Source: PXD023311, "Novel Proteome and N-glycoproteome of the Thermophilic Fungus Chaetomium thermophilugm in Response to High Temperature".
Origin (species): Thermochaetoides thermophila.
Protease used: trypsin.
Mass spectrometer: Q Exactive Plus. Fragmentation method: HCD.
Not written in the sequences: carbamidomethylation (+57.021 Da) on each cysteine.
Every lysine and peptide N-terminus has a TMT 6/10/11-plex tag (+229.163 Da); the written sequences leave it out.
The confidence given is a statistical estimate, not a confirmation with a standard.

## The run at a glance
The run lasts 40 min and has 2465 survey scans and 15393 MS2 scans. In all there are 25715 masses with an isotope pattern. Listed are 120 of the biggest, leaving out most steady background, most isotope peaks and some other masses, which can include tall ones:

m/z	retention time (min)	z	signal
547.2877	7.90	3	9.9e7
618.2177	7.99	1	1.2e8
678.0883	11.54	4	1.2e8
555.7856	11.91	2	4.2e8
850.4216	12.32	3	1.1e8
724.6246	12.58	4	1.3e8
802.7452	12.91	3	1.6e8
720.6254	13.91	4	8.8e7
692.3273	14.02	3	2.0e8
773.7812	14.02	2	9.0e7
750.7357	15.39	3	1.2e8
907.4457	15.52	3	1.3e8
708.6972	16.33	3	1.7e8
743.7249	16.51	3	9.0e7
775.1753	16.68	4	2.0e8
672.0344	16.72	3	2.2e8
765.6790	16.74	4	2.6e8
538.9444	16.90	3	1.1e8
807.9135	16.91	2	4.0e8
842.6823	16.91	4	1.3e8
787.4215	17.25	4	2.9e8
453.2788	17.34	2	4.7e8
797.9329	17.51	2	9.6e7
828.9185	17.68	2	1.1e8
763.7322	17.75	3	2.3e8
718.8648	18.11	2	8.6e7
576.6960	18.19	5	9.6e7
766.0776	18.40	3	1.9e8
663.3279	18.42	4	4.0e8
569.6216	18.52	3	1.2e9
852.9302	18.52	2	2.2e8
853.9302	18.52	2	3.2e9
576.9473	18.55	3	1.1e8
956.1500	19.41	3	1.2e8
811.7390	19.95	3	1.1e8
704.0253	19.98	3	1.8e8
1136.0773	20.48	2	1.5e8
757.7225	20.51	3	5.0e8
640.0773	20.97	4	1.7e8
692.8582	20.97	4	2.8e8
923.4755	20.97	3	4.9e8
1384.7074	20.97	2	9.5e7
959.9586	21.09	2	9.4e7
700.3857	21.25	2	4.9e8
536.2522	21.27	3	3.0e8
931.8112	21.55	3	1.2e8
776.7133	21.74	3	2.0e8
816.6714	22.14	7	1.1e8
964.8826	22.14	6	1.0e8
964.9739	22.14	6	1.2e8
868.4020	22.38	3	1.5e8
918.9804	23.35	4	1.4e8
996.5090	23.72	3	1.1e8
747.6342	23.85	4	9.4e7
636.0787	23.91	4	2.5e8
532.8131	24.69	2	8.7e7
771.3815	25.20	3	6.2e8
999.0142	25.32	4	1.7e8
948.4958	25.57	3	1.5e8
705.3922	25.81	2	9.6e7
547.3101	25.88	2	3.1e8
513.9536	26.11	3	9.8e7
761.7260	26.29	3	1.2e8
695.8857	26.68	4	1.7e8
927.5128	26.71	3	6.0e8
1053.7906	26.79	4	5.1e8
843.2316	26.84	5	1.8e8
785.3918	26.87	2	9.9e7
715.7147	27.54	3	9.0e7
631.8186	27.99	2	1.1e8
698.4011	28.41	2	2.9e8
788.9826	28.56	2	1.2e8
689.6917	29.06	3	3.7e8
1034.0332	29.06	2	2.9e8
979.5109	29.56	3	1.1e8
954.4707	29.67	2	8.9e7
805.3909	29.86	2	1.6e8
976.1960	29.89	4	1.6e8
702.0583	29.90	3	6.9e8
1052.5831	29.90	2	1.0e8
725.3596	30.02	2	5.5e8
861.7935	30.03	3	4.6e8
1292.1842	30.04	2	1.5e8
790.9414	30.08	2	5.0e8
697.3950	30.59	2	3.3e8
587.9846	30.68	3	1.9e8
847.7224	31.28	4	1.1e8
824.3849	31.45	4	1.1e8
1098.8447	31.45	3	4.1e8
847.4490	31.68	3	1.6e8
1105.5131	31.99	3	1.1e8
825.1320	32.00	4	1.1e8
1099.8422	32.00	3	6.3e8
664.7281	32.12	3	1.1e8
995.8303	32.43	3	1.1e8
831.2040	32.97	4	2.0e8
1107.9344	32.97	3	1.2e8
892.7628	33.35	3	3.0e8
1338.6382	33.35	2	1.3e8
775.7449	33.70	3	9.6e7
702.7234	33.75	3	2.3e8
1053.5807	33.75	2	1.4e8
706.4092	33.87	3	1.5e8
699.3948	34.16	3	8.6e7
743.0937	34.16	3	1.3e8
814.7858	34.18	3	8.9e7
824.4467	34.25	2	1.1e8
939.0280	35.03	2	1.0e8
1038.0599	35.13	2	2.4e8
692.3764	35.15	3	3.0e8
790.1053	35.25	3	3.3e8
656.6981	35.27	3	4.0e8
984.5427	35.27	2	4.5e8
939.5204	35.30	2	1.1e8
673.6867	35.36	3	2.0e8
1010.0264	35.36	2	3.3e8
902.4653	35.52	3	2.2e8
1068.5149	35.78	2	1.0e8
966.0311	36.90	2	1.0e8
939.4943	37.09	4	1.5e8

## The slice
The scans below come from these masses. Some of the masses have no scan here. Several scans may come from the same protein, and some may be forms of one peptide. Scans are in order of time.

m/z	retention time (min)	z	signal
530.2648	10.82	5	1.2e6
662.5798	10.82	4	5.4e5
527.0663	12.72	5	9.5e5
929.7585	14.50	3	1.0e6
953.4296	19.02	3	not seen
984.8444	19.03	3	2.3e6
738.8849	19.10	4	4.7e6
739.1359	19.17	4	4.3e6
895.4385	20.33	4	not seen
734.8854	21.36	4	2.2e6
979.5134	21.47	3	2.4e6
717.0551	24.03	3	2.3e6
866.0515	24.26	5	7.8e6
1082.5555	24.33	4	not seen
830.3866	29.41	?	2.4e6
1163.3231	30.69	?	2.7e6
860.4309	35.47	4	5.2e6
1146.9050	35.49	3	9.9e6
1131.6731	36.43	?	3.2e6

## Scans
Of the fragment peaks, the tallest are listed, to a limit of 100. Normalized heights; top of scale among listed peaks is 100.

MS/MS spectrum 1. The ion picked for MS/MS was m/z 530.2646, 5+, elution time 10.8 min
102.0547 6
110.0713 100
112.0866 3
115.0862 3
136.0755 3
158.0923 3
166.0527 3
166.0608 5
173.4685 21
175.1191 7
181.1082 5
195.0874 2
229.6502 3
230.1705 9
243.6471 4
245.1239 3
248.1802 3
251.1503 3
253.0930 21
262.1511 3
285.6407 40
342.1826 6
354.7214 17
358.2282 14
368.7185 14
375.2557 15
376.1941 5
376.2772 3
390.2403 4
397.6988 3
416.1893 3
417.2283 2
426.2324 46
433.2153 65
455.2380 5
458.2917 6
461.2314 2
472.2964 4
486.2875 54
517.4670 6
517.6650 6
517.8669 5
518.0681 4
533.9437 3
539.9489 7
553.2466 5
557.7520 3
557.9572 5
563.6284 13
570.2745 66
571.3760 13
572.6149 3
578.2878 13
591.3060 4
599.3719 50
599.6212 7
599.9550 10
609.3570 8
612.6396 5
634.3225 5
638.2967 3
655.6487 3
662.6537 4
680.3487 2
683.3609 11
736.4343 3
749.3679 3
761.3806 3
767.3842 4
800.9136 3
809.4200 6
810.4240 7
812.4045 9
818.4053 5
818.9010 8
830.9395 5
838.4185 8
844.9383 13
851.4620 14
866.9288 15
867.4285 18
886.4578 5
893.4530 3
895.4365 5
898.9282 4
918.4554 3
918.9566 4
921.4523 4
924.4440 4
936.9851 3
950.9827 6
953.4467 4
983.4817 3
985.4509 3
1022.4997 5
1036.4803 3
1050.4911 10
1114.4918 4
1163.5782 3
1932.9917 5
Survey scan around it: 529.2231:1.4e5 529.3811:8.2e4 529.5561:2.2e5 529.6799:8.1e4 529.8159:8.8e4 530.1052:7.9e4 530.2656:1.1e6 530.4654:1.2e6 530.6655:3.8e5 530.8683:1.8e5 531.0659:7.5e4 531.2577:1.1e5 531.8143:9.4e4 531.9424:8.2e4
What it could be:
  QQLHDPNSRPGASAM(+15.99)EIHGNSR (prob. 0.99)
Peak annotations:
102.0547 → imm(E)
110.0713 → imm(H)
112.0866 → imm(R-17)
158.0923 → y1-17
175.1191 → y1
195.0874 → HG internal
230.1705 → tag ion
245.1239 → y2-17
251.1503 → LH internal
253.0930 → HD internal
262.1511 → y2
285.6407 → y5^2
342.1826 → y6^2
358.2282 → b1
368.7185 → b4^2
376.1941 → y3
397.6988 → y7-18^2
416.1893 → y4-17
417.2283 → b5-18^2
426.2324 → b5^2
433.2153 → y4
455.2380 → PNSR internal
458.2917 → a2
486.2875 → b2
517.4670 → precursor-64^5
517.6650 → precursor-64^5 13C
517.8669 → precursor-64^5 13C2
518.0681 → precursor-64^5 13C3
539.9489 → b13^3
553.2466 → y5-17
563.6284 → b14^3
570.2745 → y5
571.3760 → a3
599.3719 → b3
599.6212 → y17^3
599.9550 → y17^3 13C
612.6396 → b15^3
655.6487 → b16^3
683.3609 → y6
736.4343 → b4
800.9136 → b13-17^2
809.4200 → b13^2
812.4045 → y7
844.9383 → b14^2
851.4620 → b5
866.9288 → y17-64^2
867.4285 → y17-64^2 13C
895.4365 → y8-64
898.9282 → y17^2
918.4554 → b15^2
918.9566 → b15^2 13C

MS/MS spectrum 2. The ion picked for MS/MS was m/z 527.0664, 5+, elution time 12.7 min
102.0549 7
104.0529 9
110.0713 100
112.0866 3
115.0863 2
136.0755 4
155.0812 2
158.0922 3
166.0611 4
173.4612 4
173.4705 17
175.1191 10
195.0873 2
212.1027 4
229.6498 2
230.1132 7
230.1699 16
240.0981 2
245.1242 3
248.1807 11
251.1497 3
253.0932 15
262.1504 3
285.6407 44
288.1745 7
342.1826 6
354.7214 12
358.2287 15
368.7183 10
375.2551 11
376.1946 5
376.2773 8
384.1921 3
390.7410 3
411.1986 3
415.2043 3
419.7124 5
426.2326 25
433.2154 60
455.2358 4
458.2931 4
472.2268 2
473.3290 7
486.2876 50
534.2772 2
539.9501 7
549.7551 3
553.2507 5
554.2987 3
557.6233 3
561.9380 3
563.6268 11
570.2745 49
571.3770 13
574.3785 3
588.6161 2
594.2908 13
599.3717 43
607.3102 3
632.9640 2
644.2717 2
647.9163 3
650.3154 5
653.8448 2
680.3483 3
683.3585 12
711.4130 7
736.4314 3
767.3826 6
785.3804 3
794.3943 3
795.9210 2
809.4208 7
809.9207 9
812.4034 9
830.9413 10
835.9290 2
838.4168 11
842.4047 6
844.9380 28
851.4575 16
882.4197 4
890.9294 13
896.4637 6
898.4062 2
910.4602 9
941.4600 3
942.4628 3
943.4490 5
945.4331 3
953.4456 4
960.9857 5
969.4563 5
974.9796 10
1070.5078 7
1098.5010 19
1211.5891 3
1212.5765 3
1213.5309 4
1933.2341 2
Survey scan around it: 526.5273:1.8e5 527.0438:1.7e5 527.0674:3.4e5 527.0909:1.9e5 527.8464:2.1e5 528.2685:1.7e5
Compared with scan 1, this peptide measures about 15.99 Da lighter. Shared peaks include that scan's y2, y3, y4, y5, y5^2, y6, y6^2 and y7. Moved by the same mass, divided by the ion's charge: that scan's b15^2 to 910.4602, b15^3 to 607.3102, b16^3 to 650.3154, y17^2 to 890.9294, y17^3 to 594.2908.
What it could be:
  QQLHDPNSRPGASAMEIHGNSR (prob. 0.99)
Peak annotations:
102.0549 → imm(E)
104.0529 → imm(M)
110.0713 → imm(H)
112.0866 → imm(R-17)
155.0812 → PG internal
158.0922 → y1-17
175.1191 → y1
195.0873 → HG internal
212.1027 → PN internal
230.1132 → ASA internal
230.1699 → tag ion
245.1242 → y2-17
251.1497 → LH internal
253.0932 → HD internal
262.1504 → y2
285.6407 → y5^2
342.1826 → y6^2
358.2287 → b1
368.7183 → b4^2
376.1946 → y3
415.2043 → y4-18
426.2326 → b5^2
433.2154 → y4
455.2358 → PNSR internal
458.2931 → a2
472.2268 → y8^2
486.2876 → b2
539.9501 → b13^3
553.2507 → y5-17
561.9380 → y16^3
563.6268 → b14^3
570.2745 → y5
571.3770 → a3
594.2908 → y17^3
599.3717 → b3
607.3102 → b15^3
650.3154 → b16^3
683.3585 → y6
736.4314 → b4
785.3804 → y15^2
794.3943 → y7-18
809.4208 → b13^2
809.9207 → b13^2 13C
812.4034 → y7
835.9290 → b14-18^2
842.4047 → y16^2
844.9380 → b14^2
851.4575 → b5
882.4197 → y17-17^2
890.9294 → y17^2
910.4602 → b15^2
943.4490 → y8
974.9796 → b16^2

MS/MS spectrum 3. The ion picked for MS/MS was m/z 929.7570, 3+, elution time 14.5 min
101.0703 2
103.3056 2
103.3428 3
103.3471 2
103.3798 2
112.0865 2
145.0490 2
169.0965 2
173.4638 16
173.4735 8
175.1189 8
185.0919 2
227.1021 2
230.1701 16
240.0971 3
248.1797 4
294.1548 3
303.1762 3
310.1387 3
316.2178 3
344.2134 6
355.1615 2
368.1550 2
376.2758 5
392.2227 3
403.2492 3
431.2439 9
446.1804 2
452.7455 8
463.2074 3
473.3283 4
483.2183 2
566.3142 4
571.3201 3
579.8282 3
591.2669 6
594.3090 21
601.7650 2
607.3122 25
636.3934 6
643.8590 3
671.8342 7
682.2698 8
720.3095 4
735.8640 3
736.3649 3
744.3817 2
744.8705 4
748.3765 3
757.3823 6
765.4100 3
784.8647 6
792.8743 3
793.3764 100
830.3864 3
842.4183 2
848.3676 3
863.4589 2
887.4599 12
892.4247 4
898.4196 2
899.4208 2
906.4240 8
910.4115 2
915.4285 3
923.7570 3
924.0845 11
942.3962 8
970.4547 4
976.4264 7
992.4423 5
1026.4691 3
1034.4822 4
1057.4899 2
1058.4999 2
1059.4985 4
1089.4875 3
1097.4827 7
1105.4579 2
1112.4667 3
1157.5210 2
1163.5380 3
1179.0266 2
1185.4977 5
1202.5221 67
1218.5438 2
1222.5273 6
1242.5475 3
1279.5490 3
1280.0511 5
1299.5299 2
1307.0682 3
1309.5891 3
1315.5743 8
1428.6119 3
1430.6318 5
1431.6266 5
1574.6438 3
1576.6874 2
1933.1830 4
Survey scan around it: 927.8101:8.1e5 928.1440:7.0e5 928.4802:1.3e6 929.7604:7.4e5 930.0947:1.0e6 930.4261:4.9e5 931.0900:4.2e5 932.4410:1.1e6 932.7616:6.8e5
What it could be:
  NSYPGRPPDEQDPEQQEQCQR (prob. 0.99)
Peak annotations:
101.0703 → imm(Q)
112.0865 → imm(R-17)
175.1189 → y1
227.1021 → PE internal
230.1701 → tag ion
303.1762 → y2
310.1387 → PPD internal
316.2178 → a1
344.2134 → b1
355.1615 → PEQ internal
403.2492 → a2
431.2439 → b2
446.1804 → y3-17
452.7455 → b6^2
463.2074 → y3
483.2183 → PEQQ internal
566.3142 → a3
591.2669 → y4
594.3090 → b3
601.7650 → y9^2
607.3122 → b9^2
671.8342 → b10^2
682.2698 → PPDEQD internal
720.3095 → y5
735.8640 → b11^2
736.3649 → b11^2 13C
748.3765 → b5
784.8647 → b12-17^2
793.3764 → b12^2
848.3676 → y6
887.4599 → b6-17
906.4240 → b14^2
923.7570 → precursor-18^3
924.0845 → precursor-17^3
942.3962 → y15^2
970.4547 → b15^2
976.4264 → y7
1034.4822 → b16^2
1097.4827 → y18^2
1185.4977 → y9-17
1202.5221 → y9
1222.5273 → y20^2
1299.5299 → y10-18
1307.0682 → b20^2
1574.6438 → y12

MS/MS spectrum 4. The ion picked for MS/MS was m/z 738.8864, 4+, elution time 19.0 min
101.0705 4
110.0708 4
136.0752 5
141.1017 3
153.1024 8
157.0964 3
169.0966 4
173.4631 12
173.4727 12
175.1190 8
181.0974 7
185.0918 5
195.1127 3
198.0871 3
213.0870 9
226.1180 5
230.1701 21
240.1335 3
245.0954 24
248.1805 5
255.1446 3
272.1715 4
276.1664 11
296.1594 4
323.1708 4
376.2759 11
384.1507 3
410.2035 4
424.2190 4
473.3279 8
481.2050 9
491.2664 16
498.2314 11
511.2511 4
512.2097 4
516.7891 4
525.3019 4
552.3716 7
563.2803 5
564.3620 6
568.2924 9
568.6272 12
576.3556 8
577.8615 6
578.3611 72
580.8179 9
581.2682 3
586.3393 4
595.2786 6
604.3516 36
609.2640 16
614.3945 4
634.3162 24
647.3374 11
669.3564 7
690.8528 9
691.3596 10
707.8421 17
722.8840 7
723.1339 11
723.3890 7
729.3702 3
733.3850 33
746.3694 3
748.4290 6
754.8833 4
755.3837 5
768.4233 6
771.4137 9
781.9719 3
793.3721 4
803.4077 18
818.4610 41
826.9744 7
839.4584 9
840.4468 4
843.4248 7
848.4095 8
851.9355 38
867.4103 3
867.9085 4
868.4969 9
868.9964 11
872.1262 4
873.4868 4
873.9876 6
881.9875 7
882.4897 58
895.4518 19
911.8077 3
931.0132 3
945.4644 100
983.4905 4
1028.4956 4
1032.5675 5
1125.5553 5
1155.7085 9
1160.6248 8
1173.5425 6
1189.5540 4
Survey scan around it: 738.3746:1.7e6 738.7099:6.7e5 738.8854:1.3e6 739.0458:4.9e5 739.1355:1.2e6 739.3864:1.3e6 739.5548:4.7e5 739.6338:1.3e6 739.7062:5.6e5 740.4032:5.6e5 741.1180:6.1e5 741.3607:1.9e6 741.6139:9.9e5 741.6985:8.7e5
What it could be:
  SSSLPPKPPGGGDQPM(+15.99)PDVGATETR (prob. 0.99)
Peak annotations:
101.0705 → imm(Q)
157.0964 → VG internal
175.1190 → y1
185.0918 → PD-28 internal
195.1127 → PP internal
213.0870 → PD internal
226.1180 → QP internal
230.1701 → tag ion
245.0954 → PM(+15.99) internal
276.1664 → y2
384.1507 → PGGGD internal
481.2050 → PPGGGD internal
491.2664 → b3
512.2097 → PGGGDQ internal
552.3716 → PPK internal
563.2803 → y11-64^2
576.3556 → a4
578.3611 → b7^2
586.3393 → b4-18
595.2786 → y11^2
604.3516 → b4
634.3162 → y6
722.8840 → precursor-64^4
723.1339 → precursor-64^4 13C
723.3890 → precursor-64^4 13C2
733.3850 → y7
818.4610 → b13^2
848.4095 → y8
873.4868 → b14-18^2
873.9876 → b14-18^2 13C
882.4897 → b14^2
931.0132 → b15^2
945.4644 → y9
1028.4956 → y10-64
1125.5553 → y11-64
1155.7085 → b7
1189.5540 → y11

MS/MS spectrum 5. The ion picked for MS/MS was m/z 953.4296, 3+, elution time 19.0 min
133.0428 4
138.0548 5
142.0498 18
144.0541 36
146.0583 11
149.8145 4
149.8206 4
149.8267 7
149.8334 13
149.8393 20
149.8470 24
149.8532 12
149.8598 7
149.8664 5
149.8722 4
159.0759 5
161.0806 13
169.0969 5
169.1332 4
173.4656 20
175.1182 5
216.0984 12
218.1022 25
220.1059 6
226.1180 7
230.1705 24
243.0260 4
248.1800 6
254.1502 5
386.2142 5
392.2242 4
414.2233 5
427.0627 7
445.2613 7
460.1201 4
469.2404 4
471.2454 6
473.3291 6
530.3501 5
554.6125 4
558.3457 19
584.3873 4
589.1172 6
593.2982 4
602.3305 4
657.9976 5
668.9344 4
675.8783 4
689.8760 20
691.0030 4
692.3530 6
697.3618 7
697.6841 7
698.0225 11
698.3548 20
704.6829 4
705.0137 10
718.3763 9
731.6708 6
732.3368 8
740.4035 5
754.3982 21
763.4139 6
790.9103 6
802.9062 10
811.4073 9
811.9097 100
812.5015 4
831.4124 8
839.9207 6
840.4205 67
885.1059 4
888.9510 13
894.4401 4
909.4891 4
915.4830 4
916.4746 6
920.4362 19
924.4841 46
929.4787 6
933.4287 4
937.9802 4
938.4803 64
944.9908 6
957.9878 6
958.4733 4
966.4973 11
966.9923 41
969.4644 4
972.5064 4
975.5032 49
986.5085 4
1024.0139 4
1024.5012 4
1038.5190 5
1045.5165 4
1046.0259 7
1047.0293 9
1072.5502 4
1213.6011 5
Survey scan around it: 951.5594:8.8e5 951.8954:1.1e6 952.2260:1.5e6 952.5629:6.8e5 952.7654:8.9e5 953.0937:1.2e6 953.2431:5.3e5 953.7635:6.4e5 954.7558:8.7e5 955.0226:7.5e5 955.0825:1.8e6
What it could be: no confident match

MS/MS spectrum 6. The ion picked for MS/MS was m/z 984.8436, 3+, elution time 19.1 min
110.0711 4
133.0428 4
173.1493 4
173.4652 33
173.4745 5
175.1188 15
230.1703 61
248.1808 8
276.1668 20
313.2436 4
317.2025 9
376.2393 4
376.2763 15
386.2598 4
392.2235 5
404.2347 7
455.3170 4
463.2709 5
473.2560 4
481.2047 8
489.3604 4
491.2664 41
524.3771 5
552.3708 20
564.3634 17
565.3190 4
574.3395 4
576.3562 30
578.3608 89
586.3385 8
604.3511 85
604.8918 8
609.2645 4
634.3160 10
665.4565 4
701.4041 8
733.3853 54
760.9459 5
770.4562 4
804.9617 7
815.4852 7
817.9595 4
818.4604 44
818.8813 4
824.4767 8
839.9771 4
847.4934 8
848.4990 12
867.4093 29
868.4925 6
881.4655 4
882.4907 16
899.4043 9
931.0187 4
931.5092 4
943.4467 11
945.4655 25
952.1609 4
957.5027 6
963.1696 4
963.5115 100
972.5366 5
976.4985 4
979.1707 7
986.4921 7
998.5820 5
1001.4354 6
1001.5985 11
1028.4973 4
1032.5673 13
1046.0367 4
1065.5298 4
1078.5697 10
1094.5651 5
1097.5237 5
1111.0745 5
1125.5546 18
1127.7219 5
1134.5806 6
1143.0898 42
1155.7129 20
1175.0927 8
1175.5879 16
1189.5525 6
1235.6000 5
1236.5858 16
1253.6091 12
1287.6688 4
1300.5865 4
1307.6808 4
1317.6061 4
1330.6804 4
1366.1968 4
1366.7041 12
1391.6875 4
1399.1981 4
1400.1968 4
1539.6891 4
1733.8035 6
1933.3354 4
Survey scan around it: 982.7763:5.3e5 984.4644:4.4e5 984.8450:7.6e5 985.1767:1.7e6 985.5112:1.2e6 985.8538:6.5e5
The same neutral mass as scan 4, in a different charge state and at about the same time. The peaks in common include that scan's b14^2, b15^2, y1, y2, y6, y7, y9 and y11.
What it could be:
  SSSLPPKPPGGGDQPM(+15.99)PDVGATETR (prob. 0.99)
Peak annotations:
175.1188 → y1
230.1703 → tag ion
276.1668 → y2
317.2025 → b1
376.2393 → a2
404.2347 → b2
455.3170 → PK internal
463.2709 → a3
473.2560 → b3-18
481.2047 → PPGGGD internal
491.2664 → b3
552.3708 → PPK internal
576.3562 → a4
578.3608 → b7^2
586.3385 → b4-18
604.3511 → b4
634.3160 → y6
665.4565 → LPPK internal
701.4041 → b5
733.3853 → y7
760.9459 → b12^2
818.4604 → b13^2
867.4093 → y18-64^2
882.4907 → b14^2
899.4043 → y18^2
931.0187 → b15^2
945.4655 → y9
963.5115 → precursor-64^3
979.1707 → precursor-17^3
1028.4973 → y10-64
1125.5546 → y11-64
1127.7219 → a7
1143.0898 → y21-64^2
1155.7129 → b7
1175.0927 → y21^2
1175.5879 → y21^2 13C
1189.5525 → y11
1253.6091 → y12-64
1300.5865 → y12-17
1317.6061 → y12
1330.6804 → b23-17^2
1733.8035 → y18-64

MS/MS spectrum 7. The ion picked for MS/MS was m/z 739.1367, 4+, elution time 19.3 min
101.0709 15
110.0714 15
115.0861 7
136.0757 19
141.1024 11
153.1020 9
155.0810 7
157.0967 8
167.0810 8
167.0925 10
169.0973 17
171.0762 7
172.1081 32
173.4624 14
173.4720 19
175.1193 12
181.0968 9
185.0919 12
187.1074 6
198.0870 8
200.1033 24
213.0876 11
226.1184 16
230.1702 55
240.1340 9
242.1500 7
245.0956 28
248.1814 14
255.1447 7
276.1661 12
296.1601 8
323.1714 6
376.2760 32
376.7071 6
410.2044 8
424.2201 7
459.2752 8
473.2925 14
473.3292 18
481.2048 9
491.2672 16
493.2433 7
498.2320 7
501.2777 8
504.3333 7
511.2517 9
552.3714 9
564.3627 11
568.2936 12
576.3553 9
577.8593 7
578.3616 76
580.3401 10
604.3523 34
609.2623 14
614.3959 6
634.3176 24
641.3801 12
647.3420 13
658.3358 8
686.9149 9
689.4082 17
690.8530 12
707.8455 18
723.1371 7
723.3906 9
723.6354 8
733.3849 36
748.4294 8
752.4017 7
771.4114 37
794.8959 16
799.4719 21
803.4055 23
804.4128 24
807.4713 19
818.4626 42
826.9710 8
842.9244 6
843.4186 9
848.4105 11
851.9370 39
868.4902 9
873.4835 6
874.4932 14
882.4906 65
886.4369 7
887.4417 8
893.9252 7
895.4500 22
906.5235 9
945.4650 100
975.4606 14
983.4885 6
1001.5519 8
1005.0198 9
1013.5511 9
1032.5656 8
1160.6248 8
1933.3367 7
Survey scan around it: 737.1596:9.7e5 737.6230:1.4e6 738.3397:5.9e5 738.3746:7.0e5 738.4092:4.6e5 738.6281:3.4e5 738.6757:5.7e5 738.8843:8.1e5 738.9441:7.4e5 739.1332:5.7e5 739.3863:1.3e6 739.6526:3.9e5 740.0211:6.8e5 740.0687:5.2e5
What it could be:
  SSSLPPKPPGGGDQPM(+15.99)PDVGATETR as its M+1 isotope (prob. 0.90)
Peak annotations:
101.0709 → imm(Q)
175.1193 → y1
230.1702 → tag ion
276.1661 → y2
481.2048 → PPGGGD internal
491.2672 → b3
552.3714 → PPK internal
576.3553 → a4
578.3616 → b7^2
604.3523 → b4
634.3176 → y6
733.3849 → y7
818.4626 → b13^2
848.4105 → y8
873.4835 → b14-18^2
882.4906 → b14^2
945.4650 → y9

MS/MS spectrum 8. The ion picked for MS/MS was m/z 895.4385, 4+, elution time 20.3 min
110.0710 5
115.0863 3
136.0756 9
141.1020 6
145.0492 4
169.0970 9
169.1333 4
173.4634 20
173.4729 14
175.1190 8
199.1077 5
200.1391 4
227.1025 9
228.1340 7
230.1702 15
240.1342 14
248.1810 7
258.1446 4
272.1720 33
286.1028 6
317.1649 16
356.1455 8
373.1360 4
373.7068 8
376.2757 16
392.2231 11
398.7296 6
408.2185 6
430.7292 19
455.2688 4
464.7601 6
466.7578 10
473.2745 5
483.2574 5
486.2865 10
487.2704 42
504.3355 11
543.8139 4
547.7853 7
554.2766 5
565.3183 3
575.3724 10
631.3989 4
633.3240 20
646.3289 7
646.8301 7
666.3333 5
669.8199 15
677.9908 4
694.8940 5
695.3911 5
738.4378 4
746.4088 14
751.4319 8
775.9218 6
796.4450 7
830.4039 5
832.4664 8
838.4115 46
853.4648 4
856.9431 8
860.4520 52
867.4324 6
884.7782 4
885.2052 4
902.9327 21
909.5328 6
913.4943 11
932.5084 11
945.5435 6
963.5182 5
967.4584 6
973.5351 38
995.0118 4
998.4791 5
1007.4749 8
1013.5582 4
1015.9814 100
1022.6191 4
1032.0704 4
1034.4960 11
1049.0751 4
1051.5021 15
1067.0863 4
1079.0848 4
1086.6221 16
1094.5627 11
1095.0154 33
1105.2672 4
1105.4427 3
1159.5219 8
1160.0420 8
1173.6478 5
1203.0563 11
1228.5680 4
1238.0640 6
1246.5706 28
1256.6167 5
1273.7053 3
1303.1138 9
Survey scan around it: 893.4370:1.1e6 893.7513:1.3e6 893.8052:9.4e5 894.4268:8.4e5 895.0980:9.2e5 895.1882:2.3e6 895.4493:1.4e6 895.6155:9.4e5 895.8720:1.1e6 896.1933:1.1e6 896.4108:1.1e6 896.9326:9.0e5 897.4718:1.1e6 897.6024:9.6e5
What it could be:
  QQM(+15.99)LNIISSESAPEEPASETRPAAEQHEPR as its M+1 isotope (prob. 0.99)
Peak annotations:
110.0710 → imm(H)
141.1020 → AP-28 internal
169.0970 → AP internal
175.1190 → y1
199.1077 → PE-28 internal
200.1391 → LN-28 internal
227.1025 → PE internal
228.1340 → LN internal
230.1702 → tag ion
240.1342 → PAA internal
272.1720 → y2
356.1455 → PEE internal
486.2865 → b2
633.3240 → b3
646.3289 → y11^2
646.8301 → y11^2 13C
666.3333 → y5
746.4088 → b4
838.4115 → y15^2
860.4520 → b5
902.9327 → y16^2
909.5328 → b6-64
945.5435 → a6
967.4584 → y17^2
973.5351 → b6
1007.4749 → y18-17^2
1015.9814 → y18^2
1022.6191 → b7-64
1034.4960 → y9
1051.5021 → y19^2
1086.6221 → b7
1095.0154 → y20^2
1173.6478 → b8
1203.0563 → y22^2
1238.0640 → y23-17^2
1246.5706 → y23^2
1303.1138 → y24^2

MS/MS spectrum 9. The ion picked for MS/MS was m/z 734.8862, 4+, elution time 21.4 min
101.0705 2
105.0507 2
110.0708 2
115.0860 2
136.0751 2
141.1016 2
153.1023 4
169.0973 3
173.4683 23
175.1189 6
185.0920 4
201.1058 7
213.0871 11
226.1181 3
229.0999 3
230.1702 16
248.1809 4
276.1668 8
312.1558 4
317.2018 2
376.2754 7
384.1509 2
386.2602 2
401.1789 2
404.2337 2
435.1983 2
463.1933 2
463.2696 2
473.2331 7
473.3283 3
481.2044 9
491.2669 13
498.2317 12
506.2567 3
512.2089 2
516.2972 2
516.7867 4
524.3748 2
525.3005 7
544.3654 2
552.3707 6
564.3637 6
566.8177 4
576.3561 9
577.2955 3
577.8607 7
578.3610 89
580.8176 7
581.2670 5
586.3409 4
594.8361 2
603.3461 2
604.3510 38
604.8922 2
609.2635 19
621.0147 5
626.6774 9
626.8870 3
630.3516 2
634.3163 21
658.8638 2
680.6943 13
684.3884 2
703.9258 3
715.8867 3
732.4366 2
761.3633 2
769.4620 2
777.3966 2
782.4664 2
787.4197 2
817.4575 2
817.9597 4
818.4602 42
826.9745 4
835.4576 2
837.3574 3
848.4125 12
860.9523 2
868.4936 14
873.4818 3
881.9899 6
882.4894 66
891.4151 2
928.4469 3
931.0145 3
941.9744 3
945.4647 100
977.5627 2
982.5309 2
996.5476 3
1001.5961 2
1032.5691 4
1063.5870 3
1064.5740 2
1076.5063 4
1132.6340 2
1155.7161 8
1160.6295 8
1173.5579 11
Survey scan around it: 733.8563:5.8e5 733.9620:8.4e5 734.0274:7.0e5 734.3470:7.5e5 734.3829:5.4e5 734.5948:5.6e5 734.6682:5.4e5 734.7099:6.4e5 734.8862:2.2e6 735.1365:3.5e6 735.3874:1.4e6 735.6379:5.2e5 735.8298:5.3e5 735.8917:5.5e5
Against scan 6, this peptide measures about 15.99 Da lighter. Shared peaks include that scan's b7^2, b13^2, b14^2, b15^2, y1, y2, y6 and y9. Moved by the same mass, divided by the ion's charge: scan 6's y11 to 1173.5579, y18^2 to 891.4151.
What it could be:
  SSSLPPKPPGGGDQPMPDVGATETR (prob. 0.99)
Peak annotations:
101.0705 → imm(Q)
175.1189 → y1
185.0920 → PD-28 internal
201.1058 → PM-28 internal
213.0871 → PD internal
226.1181 → QP internal
229.0999 → PM internal
230.1702 → tag ion
276.1668 → y2
312.1558 → PDV internal
317.2018 → b1
384.1509 → PGGGD internal
404.2337 → b2
463.2696 → a3
473.2331 → y9^2
481.2044 → PPGGGD internal
491.2669 → b3
506.2567 → y4
512.2089 → PGGGDQ internal
552.3707 → PPK internal
576.3561 → a4
577.2955 → y5
578.3610 → b7^2
586.3409 → b4-18
604.3510 → b4
626.8870 → b8^2
634.3163 → y6
703.9258 → b10^2
732.4366 → b11^2
818.4602 → b13^2
848.4125 → y8
873.4818 → b14-18^2
882.4894 → b14^2
891.4151 → y18^2
928.4469 → y9-17
931.0145 → b15^2
945.4647 → y9
1076.5063 → y10
1155.7161 → b7
1173.5579 → y11

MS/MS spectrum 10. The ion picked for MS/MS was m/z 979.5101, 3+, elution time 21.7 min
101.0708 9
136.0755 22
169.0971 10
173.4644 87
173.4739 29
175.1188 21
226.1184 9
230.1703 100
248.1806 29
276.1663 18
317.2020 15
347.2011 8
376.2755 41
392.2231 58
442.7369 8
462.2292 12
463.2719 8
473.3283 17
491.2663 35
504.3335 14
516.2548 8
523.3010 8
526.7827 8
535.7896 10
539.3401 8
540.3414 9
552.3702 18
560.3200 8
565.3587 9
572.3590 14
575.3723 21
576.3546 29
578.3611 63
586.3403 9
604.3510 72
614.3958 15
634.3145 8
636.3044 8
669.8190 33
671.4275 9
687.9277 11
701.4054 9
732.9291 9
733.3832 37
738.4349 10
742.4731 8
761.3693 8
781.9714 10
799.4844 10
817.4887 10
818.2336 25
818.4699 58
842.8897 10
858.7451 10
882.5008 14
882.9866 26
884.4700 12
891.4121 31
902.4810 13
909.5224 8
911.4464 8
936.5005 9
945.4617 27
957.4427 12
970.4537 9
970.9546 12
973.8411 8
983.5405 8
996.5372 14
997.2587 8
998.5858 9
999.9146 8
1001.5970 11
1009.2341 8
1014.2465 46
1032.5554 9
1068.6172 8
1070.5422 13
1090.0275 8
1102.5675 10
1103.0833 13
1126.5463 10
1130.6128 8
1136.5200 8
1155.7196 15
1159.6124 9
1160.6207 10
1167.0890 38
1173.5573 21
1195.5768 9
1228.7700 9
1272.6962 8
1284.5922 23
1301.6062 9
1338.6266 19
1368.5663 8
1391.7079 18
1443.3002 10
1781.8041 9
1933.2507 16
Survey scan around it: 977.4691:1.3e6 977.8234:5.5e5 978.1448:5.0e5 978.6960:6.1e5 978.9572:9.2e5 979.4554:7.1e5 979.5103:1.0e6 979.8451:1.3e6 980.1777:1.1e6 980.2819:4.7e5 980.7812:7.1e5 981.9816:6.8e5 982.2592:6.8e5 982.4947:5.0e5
The same neutral mass as scan 9, in a different charge state and at about the same time. Recurring here: scan 9's b13^2, b14^2, y1, y2, y6, y9, y11 and y18^2.
What it could be:
  SSSLPPKPPGGGDQPMPDVGATETR (prob. 0.99)
Peak annotations:
101.0708 → imm(Q)
175.1188 → y1
230.1703 → tag ion
276.1663 → y2
317.2020 → b1
463.2719 → a3
491.2663 → b3
552.3702 → PPK internal
576.3546 → a4
578.3611 → b7^2
586.3403 → b4-18
604.3510 → b4
634.3145 → y6
701.4054 → b5
733.3832 → y7
818.4699 → b13^2
842.8897 → y17^2
882.5008 → b14^2
891.4121 → y18^2
945.4617 → y9
973.8411 → precursor-17^3
996.5372 → b16^2
1102.5675 → b18^2
1155.7196 → b7
1167.0890 → y21^2
1173.5573 → y11
1284.5922 → y12-17
1301.6062 → y12
1781.8041 → y18

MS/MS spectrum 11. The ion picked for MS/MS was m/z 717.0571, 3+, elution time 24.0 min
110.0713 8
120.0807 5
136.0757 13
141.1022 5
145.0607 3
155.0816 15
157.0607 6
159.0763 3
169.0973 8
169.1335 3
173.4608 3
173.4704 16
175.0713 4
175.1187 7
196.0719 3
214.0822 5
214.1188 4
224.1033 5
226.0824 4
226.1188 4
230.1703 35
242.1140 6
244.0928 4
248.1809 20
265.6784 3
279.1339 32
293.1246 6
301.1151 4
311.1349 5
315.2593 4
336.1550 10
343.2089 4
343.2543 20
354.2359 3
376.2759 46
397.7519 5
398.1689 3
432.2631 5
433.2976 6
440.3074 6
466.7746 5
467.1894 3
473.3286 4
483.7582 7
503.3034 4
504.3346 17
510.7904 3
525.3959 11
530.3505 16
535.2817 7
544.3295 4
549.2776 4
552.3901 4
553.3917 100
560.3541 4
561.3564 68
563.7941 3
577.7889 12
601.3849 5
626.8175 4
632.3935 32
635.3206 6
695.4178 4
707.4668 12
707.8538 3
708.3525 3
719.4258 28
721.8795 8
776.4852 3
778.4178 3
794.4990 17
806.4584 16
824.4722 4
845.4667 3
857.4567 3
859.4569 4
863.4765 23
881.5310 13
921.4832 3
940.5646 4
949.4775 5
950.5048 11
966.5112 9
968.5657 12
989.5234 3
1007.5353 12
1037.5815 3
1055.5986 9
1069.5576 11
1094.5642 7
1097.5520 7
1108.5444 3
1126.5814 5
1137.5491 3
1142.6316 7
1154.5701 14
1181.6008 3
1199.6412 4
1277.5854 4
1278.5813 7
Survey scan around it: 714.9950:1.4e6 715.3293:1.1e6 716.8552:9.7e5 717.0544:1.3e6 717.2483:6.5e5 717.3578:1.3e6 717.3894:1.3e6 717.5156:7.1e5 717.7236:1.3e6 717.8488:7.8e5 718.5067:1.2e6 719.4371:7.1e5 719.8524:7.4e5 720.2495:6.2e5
What it could be:
  LPLPGSSSSSGSGSSAGQK (prob. 0.99)
Peak annotations:
145.0607 → GS internal
155.0816 → PG internal
157.0607 → SS-18 internal
159.0763 → SA internal
175.0713 → SS internal
224.1033 → PGS-18 internal
230.1703 → tag ion
242.1140 → PGS internal
315.2593 → a1
343.2543 → b1
376.2759 → y1
440.3074 → b2
504.3346 → y2
525.3959 → a3
544.3295 → y3-17
553.3917 → b3
561.3564 → y3
632.3935 → y4
707.4668 → b5
719.4258 → y5
776.4852 → b6-18
794.4990 → b6
806.4584 → y6
845.4667 → y7-18
863.4765 → y7
881.5310 → b7
940.5646 → a8
950.5048 → y8
968.5657 → b8
989.5234 → y9-18
1007.5353 → y9
1037.5815 → b9-18
1055.5986 → b9
1094.5642 → y10
1142.6316 → b10
1181.6008 → y11
1199.6412 → b11

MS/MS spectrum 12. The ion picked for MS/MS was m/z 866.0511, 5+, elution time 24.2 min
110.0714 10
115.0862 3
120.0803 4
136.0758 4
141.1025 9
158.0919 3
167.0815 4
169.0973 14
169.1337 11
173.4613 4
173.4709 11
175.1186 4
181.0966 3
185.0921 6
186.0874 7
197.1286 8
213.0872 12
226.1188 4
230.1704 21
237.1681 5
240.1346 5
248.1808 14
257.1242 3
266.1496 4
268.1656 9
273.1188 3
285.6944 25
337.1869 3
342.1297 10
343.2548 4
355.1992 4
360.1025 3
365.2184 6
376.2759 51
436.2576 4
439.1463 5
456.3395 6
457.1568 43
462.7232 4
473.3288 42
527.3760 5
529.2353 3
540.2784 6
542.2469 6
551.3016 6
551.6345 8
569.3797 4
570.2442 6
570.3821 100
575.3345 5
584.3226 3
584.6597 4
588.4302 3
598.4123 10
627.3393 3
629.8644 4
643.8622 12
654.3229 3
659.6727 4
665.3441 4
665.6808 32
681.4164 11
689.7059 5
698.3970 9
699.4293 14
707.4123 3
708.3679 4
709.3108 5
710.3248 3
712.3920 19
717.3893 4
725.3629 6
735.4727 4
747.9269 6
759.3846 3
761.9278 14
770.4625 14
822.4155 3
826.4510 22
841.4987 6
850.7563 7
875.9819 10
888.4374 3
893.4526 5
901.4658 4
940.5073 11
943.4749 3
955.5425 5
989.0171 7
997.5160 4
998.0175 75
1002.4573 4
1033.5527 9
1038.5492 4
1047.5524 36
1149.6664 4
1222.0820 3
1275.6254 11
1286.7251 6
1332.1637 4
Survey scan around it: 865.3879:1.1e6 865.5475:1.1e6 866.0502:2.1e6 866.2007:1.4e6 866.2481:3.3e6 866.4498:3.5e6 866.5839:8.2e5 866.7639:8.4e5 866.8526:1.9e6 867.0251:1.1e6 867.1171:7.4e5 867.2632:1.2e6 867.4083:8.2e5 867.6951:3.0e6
What it could be:
  LLAAHTQNAHHVEVEDVPDEDLPAPVASNANAAEPPK as its M+1 isotope (prob. 0.95)
  LLAAHTQNAHHVEVEDVPDEDLPAPVASN(+0.98)ANAAEPPK (prob. 0.05)
A deamidated peptide is hard to tell from a heavier isotope of the unmodified one.
Peak annotations (first sequence):
110.0714 → imm(H)
141.1025 → PA-28 internal
158.0919 → NA-28 internal
169.0973 → PA internal
169.1337 → VP-28 internal
185.0921 → PD-28 internal
186.0874 → NA internal
197.1286 → VP internal
213.0872 → PD internal
230.1704 → tag ion
237.1681 → y2^2
257.1242 → ANA internal
266.1496 → PAP internal
268.1656 → APV internal
273.1188 → ASN internal
285.6944 → y3^2
342.1297 → PDE internal
343.2548 → b1
355.1992 → PVAS internal
360.1025 → DED internal
365.2184 → PAPV internal
376.2759 → y1
436.2576 → PAPVA internal
456.3395 → b2
457.1568 → PDED internal
473.3288 → y2
527.3760 → b3
540.2784 → PVASNA internal
551.3016 → b13^3
551.6345 → b13^3 13C
570.2442 → PDEDL internal
570.3821 → y3
575.3345 → b9^2
584.3226 → b14^3
584.6597 → b14^3 13C
598.4123 → b4
627.3393 → b15^3
643.8622 → b10^2
665.6808 → b16^3
681.4164 → y4-18
699.4293 → y4
712.3920 → b11^2
735.4727 → b5
761.9278 → b12^2
770.4625 → y5
826.4510 → b13^2
841.4987 → y6
850.7563 → b21^3
875.9819 → b14^2
940.5073 → b15^2
955.5425 → y7
989.0171 → b16-18^2
998.0175 → b16^2
1038.5492 → b17-18^2
1047.5524 → b17^2
1149.6664 → b9
1275.6254 → b21^2
1286.7251 → b10
1332.1637 → b22^2

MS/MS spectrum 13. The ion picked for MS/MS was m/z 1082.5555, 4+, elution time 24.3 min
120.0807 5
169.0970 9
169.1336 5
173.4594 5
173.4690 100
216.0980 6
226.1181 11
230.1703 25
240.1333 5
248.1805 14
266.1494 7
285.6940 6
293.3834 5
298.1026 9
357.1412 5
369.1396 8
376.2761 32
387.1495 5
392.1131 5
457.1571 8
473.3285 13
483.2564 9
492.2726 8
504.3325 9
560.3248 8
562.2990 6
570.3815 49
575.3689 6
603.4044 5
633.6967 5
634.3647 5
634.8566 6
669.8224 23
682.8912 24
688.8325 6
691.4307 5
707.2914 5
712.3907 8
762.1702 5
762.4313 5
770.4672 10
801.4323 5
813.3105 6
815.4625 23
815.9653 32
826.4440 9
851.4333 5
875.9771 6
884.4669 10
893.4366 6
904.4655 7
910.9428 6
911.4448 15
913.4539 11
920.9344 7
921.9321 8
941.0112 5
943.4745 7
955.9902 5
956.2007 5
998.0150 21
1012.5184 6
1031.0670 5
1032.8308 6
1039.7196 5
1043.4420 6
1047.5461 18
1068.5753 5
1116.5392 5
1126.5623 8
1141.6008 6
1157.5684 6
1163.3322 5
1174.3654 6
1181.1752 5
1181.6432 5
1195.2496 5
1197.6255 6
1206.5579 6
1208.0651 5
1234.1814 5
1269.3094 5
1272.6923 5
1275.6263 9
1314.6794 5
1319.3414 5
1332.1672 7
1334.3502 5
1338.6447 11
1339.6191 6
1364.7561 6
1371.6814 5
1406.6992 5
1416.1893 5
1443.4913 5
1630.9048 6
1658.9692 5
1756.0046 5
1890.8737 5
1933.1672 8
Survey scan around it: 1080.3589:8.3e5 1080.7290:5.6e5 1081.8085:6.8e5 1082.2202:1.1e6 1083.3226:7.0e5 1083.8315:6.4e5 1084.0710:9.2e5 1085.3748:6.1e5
What it could be:
  LLAAHTQNAHHVEVEDVPDEDLPAPVASN(+0.98)ANAAEPPK as its M+1 isotope (prob. 0.50)
  LLAAHTQNAHHVEVEDVPDEDLPAPVASNAN(+0.98)AAEPPK as its M+1 isotope (prob. 0.35)
Peak annotations (first sequence):
230.1703 → tag ion
266.1494 → PAP internal
285.6940 → y3^2
376.2761 → y1
457.1571 → PDED internal
473.3285 → y2
562.2990 → y9-18^2
570.3815 → y3
634.8566 → b10-18^2
712.3907 → b11^2
770.4672 → y5
826.4440 → b13^2
875.9771 → b14^2
998.0150 → b16^2
1047.5461 → b17^2
1141.6008 → y9
1275.6263 → b21^2
1332.1672 → b22^2
1371.6814 → b23-18^2

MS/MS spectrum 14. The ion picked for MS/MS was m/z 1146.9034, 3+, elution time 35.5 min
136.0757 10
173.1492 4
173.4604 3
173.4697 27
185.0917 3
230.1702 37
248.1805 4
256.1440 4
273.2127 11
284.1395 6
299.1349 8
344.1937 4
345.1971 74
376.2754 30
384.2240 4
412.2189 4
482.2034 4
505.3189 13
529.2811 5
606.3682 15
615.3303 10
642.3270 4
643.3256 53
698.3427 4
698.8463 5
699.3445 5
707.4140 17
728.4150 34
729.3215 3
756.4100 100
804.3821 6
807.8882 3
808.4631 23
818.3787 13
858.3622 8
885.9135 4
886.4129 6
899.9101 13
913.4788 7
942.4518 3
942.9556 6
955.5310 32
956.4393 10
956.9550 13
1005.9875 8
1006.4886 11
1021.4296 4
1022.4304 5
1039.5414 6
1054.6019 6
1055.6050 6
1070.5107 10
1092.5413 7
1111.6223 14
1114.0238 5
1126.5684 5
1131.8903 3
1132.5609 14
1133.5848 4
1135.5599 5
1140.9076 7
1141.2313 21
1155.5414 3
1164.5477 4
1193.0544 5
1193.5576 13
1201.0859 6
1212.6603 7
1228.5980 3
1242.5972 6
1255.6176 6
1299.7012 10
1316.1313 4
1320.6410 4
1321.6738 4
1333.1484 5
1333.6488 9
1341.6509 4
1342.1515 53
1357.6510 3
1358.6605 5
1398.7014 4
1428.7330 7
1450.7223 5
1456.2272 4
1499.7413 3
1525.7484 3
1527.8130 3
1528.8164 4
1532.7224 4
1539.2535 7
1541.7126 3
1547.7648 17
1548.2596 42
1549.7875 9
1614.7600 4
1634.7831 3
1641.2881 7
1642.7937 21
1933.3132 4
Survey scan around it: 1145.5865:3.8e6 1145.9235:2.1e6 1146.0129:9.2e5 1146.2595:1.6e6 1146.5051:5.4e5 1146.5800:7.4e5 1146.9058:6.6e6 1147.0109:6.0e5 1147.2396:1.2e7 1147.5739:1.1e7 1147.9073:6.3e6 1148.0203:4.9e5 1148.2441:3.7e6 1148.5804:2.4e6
What it could be:
  DPSNIPWSETGAEYIVESTGVFTTTEK with a sodium ion in place of a proton (+21.982 Da) (unlocalised) (prob. 0.90)
Peak annotations:
136.0757 → imm(Y)
185.0917 → PS internal
230.1702 → tag ion
256.1440 → PW-28 internal
284.1395 → PW internal
299.1349 → PSN internal
345.1971 → b1
376.2754 → y1
412.2189 → PSNI internal
505.3189 → y2
529.2811 → b3
606.3682 → y3
615.3303 → a4
643.3256 → b4
707.4140 → y4
728.4150 → a5
756.4100 → b5
808.4631 → y5
955.5310 → y6
1039.5414 → b7
1054.6019 → y7
1055.6050 → y7 13C
1092.5413 → y18^2
1111.6223 → y8
1126.5684 → b8
1140.9076 → precursor-18^3
1141.2313 → precursor-17^3
1212.6603 → y9
1255.6176 → b9
1299.7012 → y10
1333.1484 → y22-18^2
1333.6488 → y22-17^2
1342.1515 → y22^2
1398.7014 → y23^2
1428.7330 → y11
1527.8130 → y12
1528.8164 → y12 13C
1539.2535 → y26-17^2
1547.7648 → y26^2
1548.2596 → y26^2 13C

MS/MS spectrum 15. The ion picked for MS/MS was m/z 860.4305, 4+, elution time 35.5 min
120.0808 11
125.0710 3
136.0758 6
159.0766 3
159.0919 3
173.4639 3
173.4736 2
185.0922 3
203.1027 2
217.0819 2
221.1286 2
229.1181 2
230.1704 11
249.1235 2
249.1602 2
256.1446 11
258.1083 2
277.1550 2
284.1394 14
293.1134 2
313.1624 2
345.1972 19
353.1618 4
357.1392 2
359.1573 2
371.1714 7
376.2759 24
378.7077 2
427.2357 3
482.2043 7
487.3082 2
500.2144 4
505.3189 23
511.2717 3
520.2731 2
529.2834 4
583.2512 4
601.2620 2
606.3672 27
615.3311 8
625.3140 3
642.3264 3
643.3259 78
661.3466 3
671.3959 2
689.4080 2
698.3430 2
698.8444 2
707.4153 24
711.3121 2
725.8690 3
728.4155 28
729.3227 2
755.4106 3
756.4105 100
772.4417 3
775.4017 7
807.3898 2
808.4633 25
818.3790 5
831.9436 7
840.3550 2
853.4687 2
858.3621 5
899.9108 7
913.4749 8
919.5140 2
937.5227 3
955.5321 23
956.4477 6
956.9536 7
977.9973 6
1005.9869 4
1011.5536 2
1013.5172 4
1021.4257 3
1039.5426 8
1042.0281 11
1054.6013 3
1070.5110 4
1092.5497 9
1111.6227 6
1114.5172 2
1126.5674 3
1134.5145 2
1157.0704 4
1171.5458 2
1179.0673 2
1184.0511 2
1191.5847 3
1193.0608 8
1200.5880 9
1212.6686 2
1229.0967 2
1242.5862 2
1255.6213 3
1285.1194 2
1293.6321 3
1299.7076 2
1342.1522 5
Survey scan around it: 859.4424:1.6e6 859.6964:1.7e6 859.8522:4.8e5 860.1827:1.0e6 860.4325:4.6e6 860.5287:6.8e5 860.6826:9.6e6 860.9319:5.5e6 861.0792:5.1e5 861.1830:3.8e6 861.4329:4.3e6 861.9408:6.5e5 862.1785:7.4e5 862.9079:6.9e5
Same neutral mass as scan 14, at another charge and at about the same time. A modification may sit on another residue here, which would move the fragments between the two sites. Recurring here: scan 14's y5, y6, y7, y8, y9, y10, y18^2 and y22^2.
What it could be:
  DPSNIPWSETGAEYIVESTGVFTTTEK + a sodium ion in place of a proton (+21.982 Da) (site open) (prob. 0.90)
Peak annotations:
120.0808 → imm(F)
136.0758 → imm(Y)
159.0766 → TG internal
159.0919 → imm(W)
185.0922 → PS internal
203.1027 → TT internal
217.0819 → SE internal
221.1286 → FT-28 internal
230.1704 → tag ion
249.1235 → FT internal
249.1602 → YI-28 internal
256.1446 → PW-28 internal
258.1083 → GAE internal
277.1550 → YI internal
284.1394 → PW internal
293.1134 → EY internal
345.1972 → b1
353.1618 → PWS-18 internal
359.1573 → ETGA internal
371.1714 → PWS internal
376.2759 → y1
487.3082 → y2-18
500.2144 → PWSE internal
505.3189 → y2
511.2717 → b3-18
529.2834 → b3
601.2620 → PWSET internal
606.3672 → y3
615.3311 → a4
625.3140 → b4-18
643.3259 → b4
689.4080 → y4-18
707.4153 → y4
725.8690 → y11^2
728.4155 → a5
756.4105 → b5
775.4017 → y12^2
808.4633 → y5
831.9436 → y13^2
853.4687 → b6
913.4749 → y14^2
937.5227 → y6-18
955.5321 → y6
977.9973 → y15^2
1011.5536 → a7
1013.5172 → y16^2
1039.5426 → b7
1042.0281 → y17^2
1054.6013 → y7
1092.5497 → y18^2
1111.6227 → y8
1126.5674 → b8
1157.0704 → y19^2
1191.5847 → y20-18^2
1200.5880 → y20^2
1212.6686 → y9
1255.6213 → b9
1285.1194 → y21-17^2
1293.6321 → y21^2
1299.7076 → y10
1342.1522 → y22^2

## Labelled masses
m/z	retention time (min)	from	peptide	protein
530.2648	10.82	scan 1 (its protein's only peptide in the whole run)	QQLHDPNSRPGASAM(+15.99)EIHGNSR	non-specific serine/threonine protein kinase (G0S9A6) (rests on one peptide)
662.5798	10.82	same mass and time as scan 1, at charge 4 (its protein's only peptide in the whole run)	QQLHDPNSRPGASAM(+15.99)EIHGNSR	non-specific serine/threonine protein kinase (G0S9A6) (rests on one peptide)
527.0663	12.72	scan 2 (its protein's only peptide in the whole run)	QQLHDPNSRPGASAMEIHGNSR	non-specific serine/threonine protein kinase (G0S9A6) (rests on one peptide)
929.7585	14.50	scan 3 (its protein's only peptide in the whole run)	NSYPGRPPDEQDPEQQEQCQR	Uncharacterized protein (G0S596) (rests on one peptide)
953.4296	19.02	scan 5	unlabelled	-
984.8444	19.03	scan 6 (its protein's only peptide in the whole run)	SSSLPPKPPGGGDQPM(+15.99)PDVGATETR	U2 small nuclear ribonucleoprotein B'-like protein (G0SBL9) (rests on one peptide)
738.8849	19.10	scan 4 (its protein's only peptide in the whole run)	SSSLPPKPPGGGDQPM(+15.99)PDVGATETR	U2 small nuclear ribonucleoprotein B'-like protein (G0SBL9) (rests on one peptide)
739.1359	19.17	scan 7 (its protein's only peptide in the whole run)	SSSLPPKPPGGGDQPM(+15.99)PDVGATETR as its M+1 isotope	U2 small nuclear ribonucleoprotein B'-like protein (G0SBL9) (rests on one peptide)
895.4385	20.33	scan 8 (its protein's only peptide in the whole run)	QQM(+15.99)LNIISSESAPEEPASETRPAAEQHEPR as its M+1 isotope	Putative tRNA (cytidine(32)/guanosine(34)-2'-O)-methyltransferase (G0SA41) (rests on one peptide)
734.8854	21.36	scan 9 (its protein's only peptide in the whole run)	SSSLPPKPPGGGDQPMPDVGATETR	U2 small nuclear ribonucleoprotein B'-like protein (G0SBL9) (rests on one peptide)
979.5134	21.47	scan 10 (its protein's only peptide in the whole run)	SSSLPPKPPGGGDQPMPDVGATETR	U2 small nuclear ribonucleoprotein B'-like protein (G0SBL9) (rests on one peptide)
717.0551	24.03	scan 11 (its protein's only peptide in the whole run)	LPLPGSSSSSGSGSSAGQK	Uncharacterized protein (G0SGS4) (rests on one peptide)
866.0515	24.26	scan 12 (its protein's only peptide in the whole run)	LLAAHTQNAHHVEVEDVPDEDLPAPVASNANAAEPPK as its M+1 isotope	Putative SCP160 protein (G0S906) (rests on one peptide)
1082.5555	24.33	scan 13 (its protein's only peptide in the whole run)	LLAAHTQNAHHVEVEDVPDEDLPAPVASN(+0.98)ANAAEPPK as its M+1 isotope (uncertain)	Putative SCP160 protein (G0S906) (rests on one peptide)
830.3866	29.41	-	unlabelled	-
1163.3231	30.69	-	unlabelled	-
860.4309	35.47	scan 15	DPSNIPWSETGAEYIVESTGVFTTTEK and a sodium ion in place of a proton (+21.982 Da), position not fixed by the fragments	Glyceraldehyde-3-phosphate dehydrogenase (G0RXZ8)
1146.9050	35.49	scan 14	DPSNIPWSETGAEYIVESTGVFTTTEK with a sodium ion in place of a proton (+21.982 Da) (unlocalised)	Glyceraldehyde-3-phosphate dehydrogenase (G0RXZ8)
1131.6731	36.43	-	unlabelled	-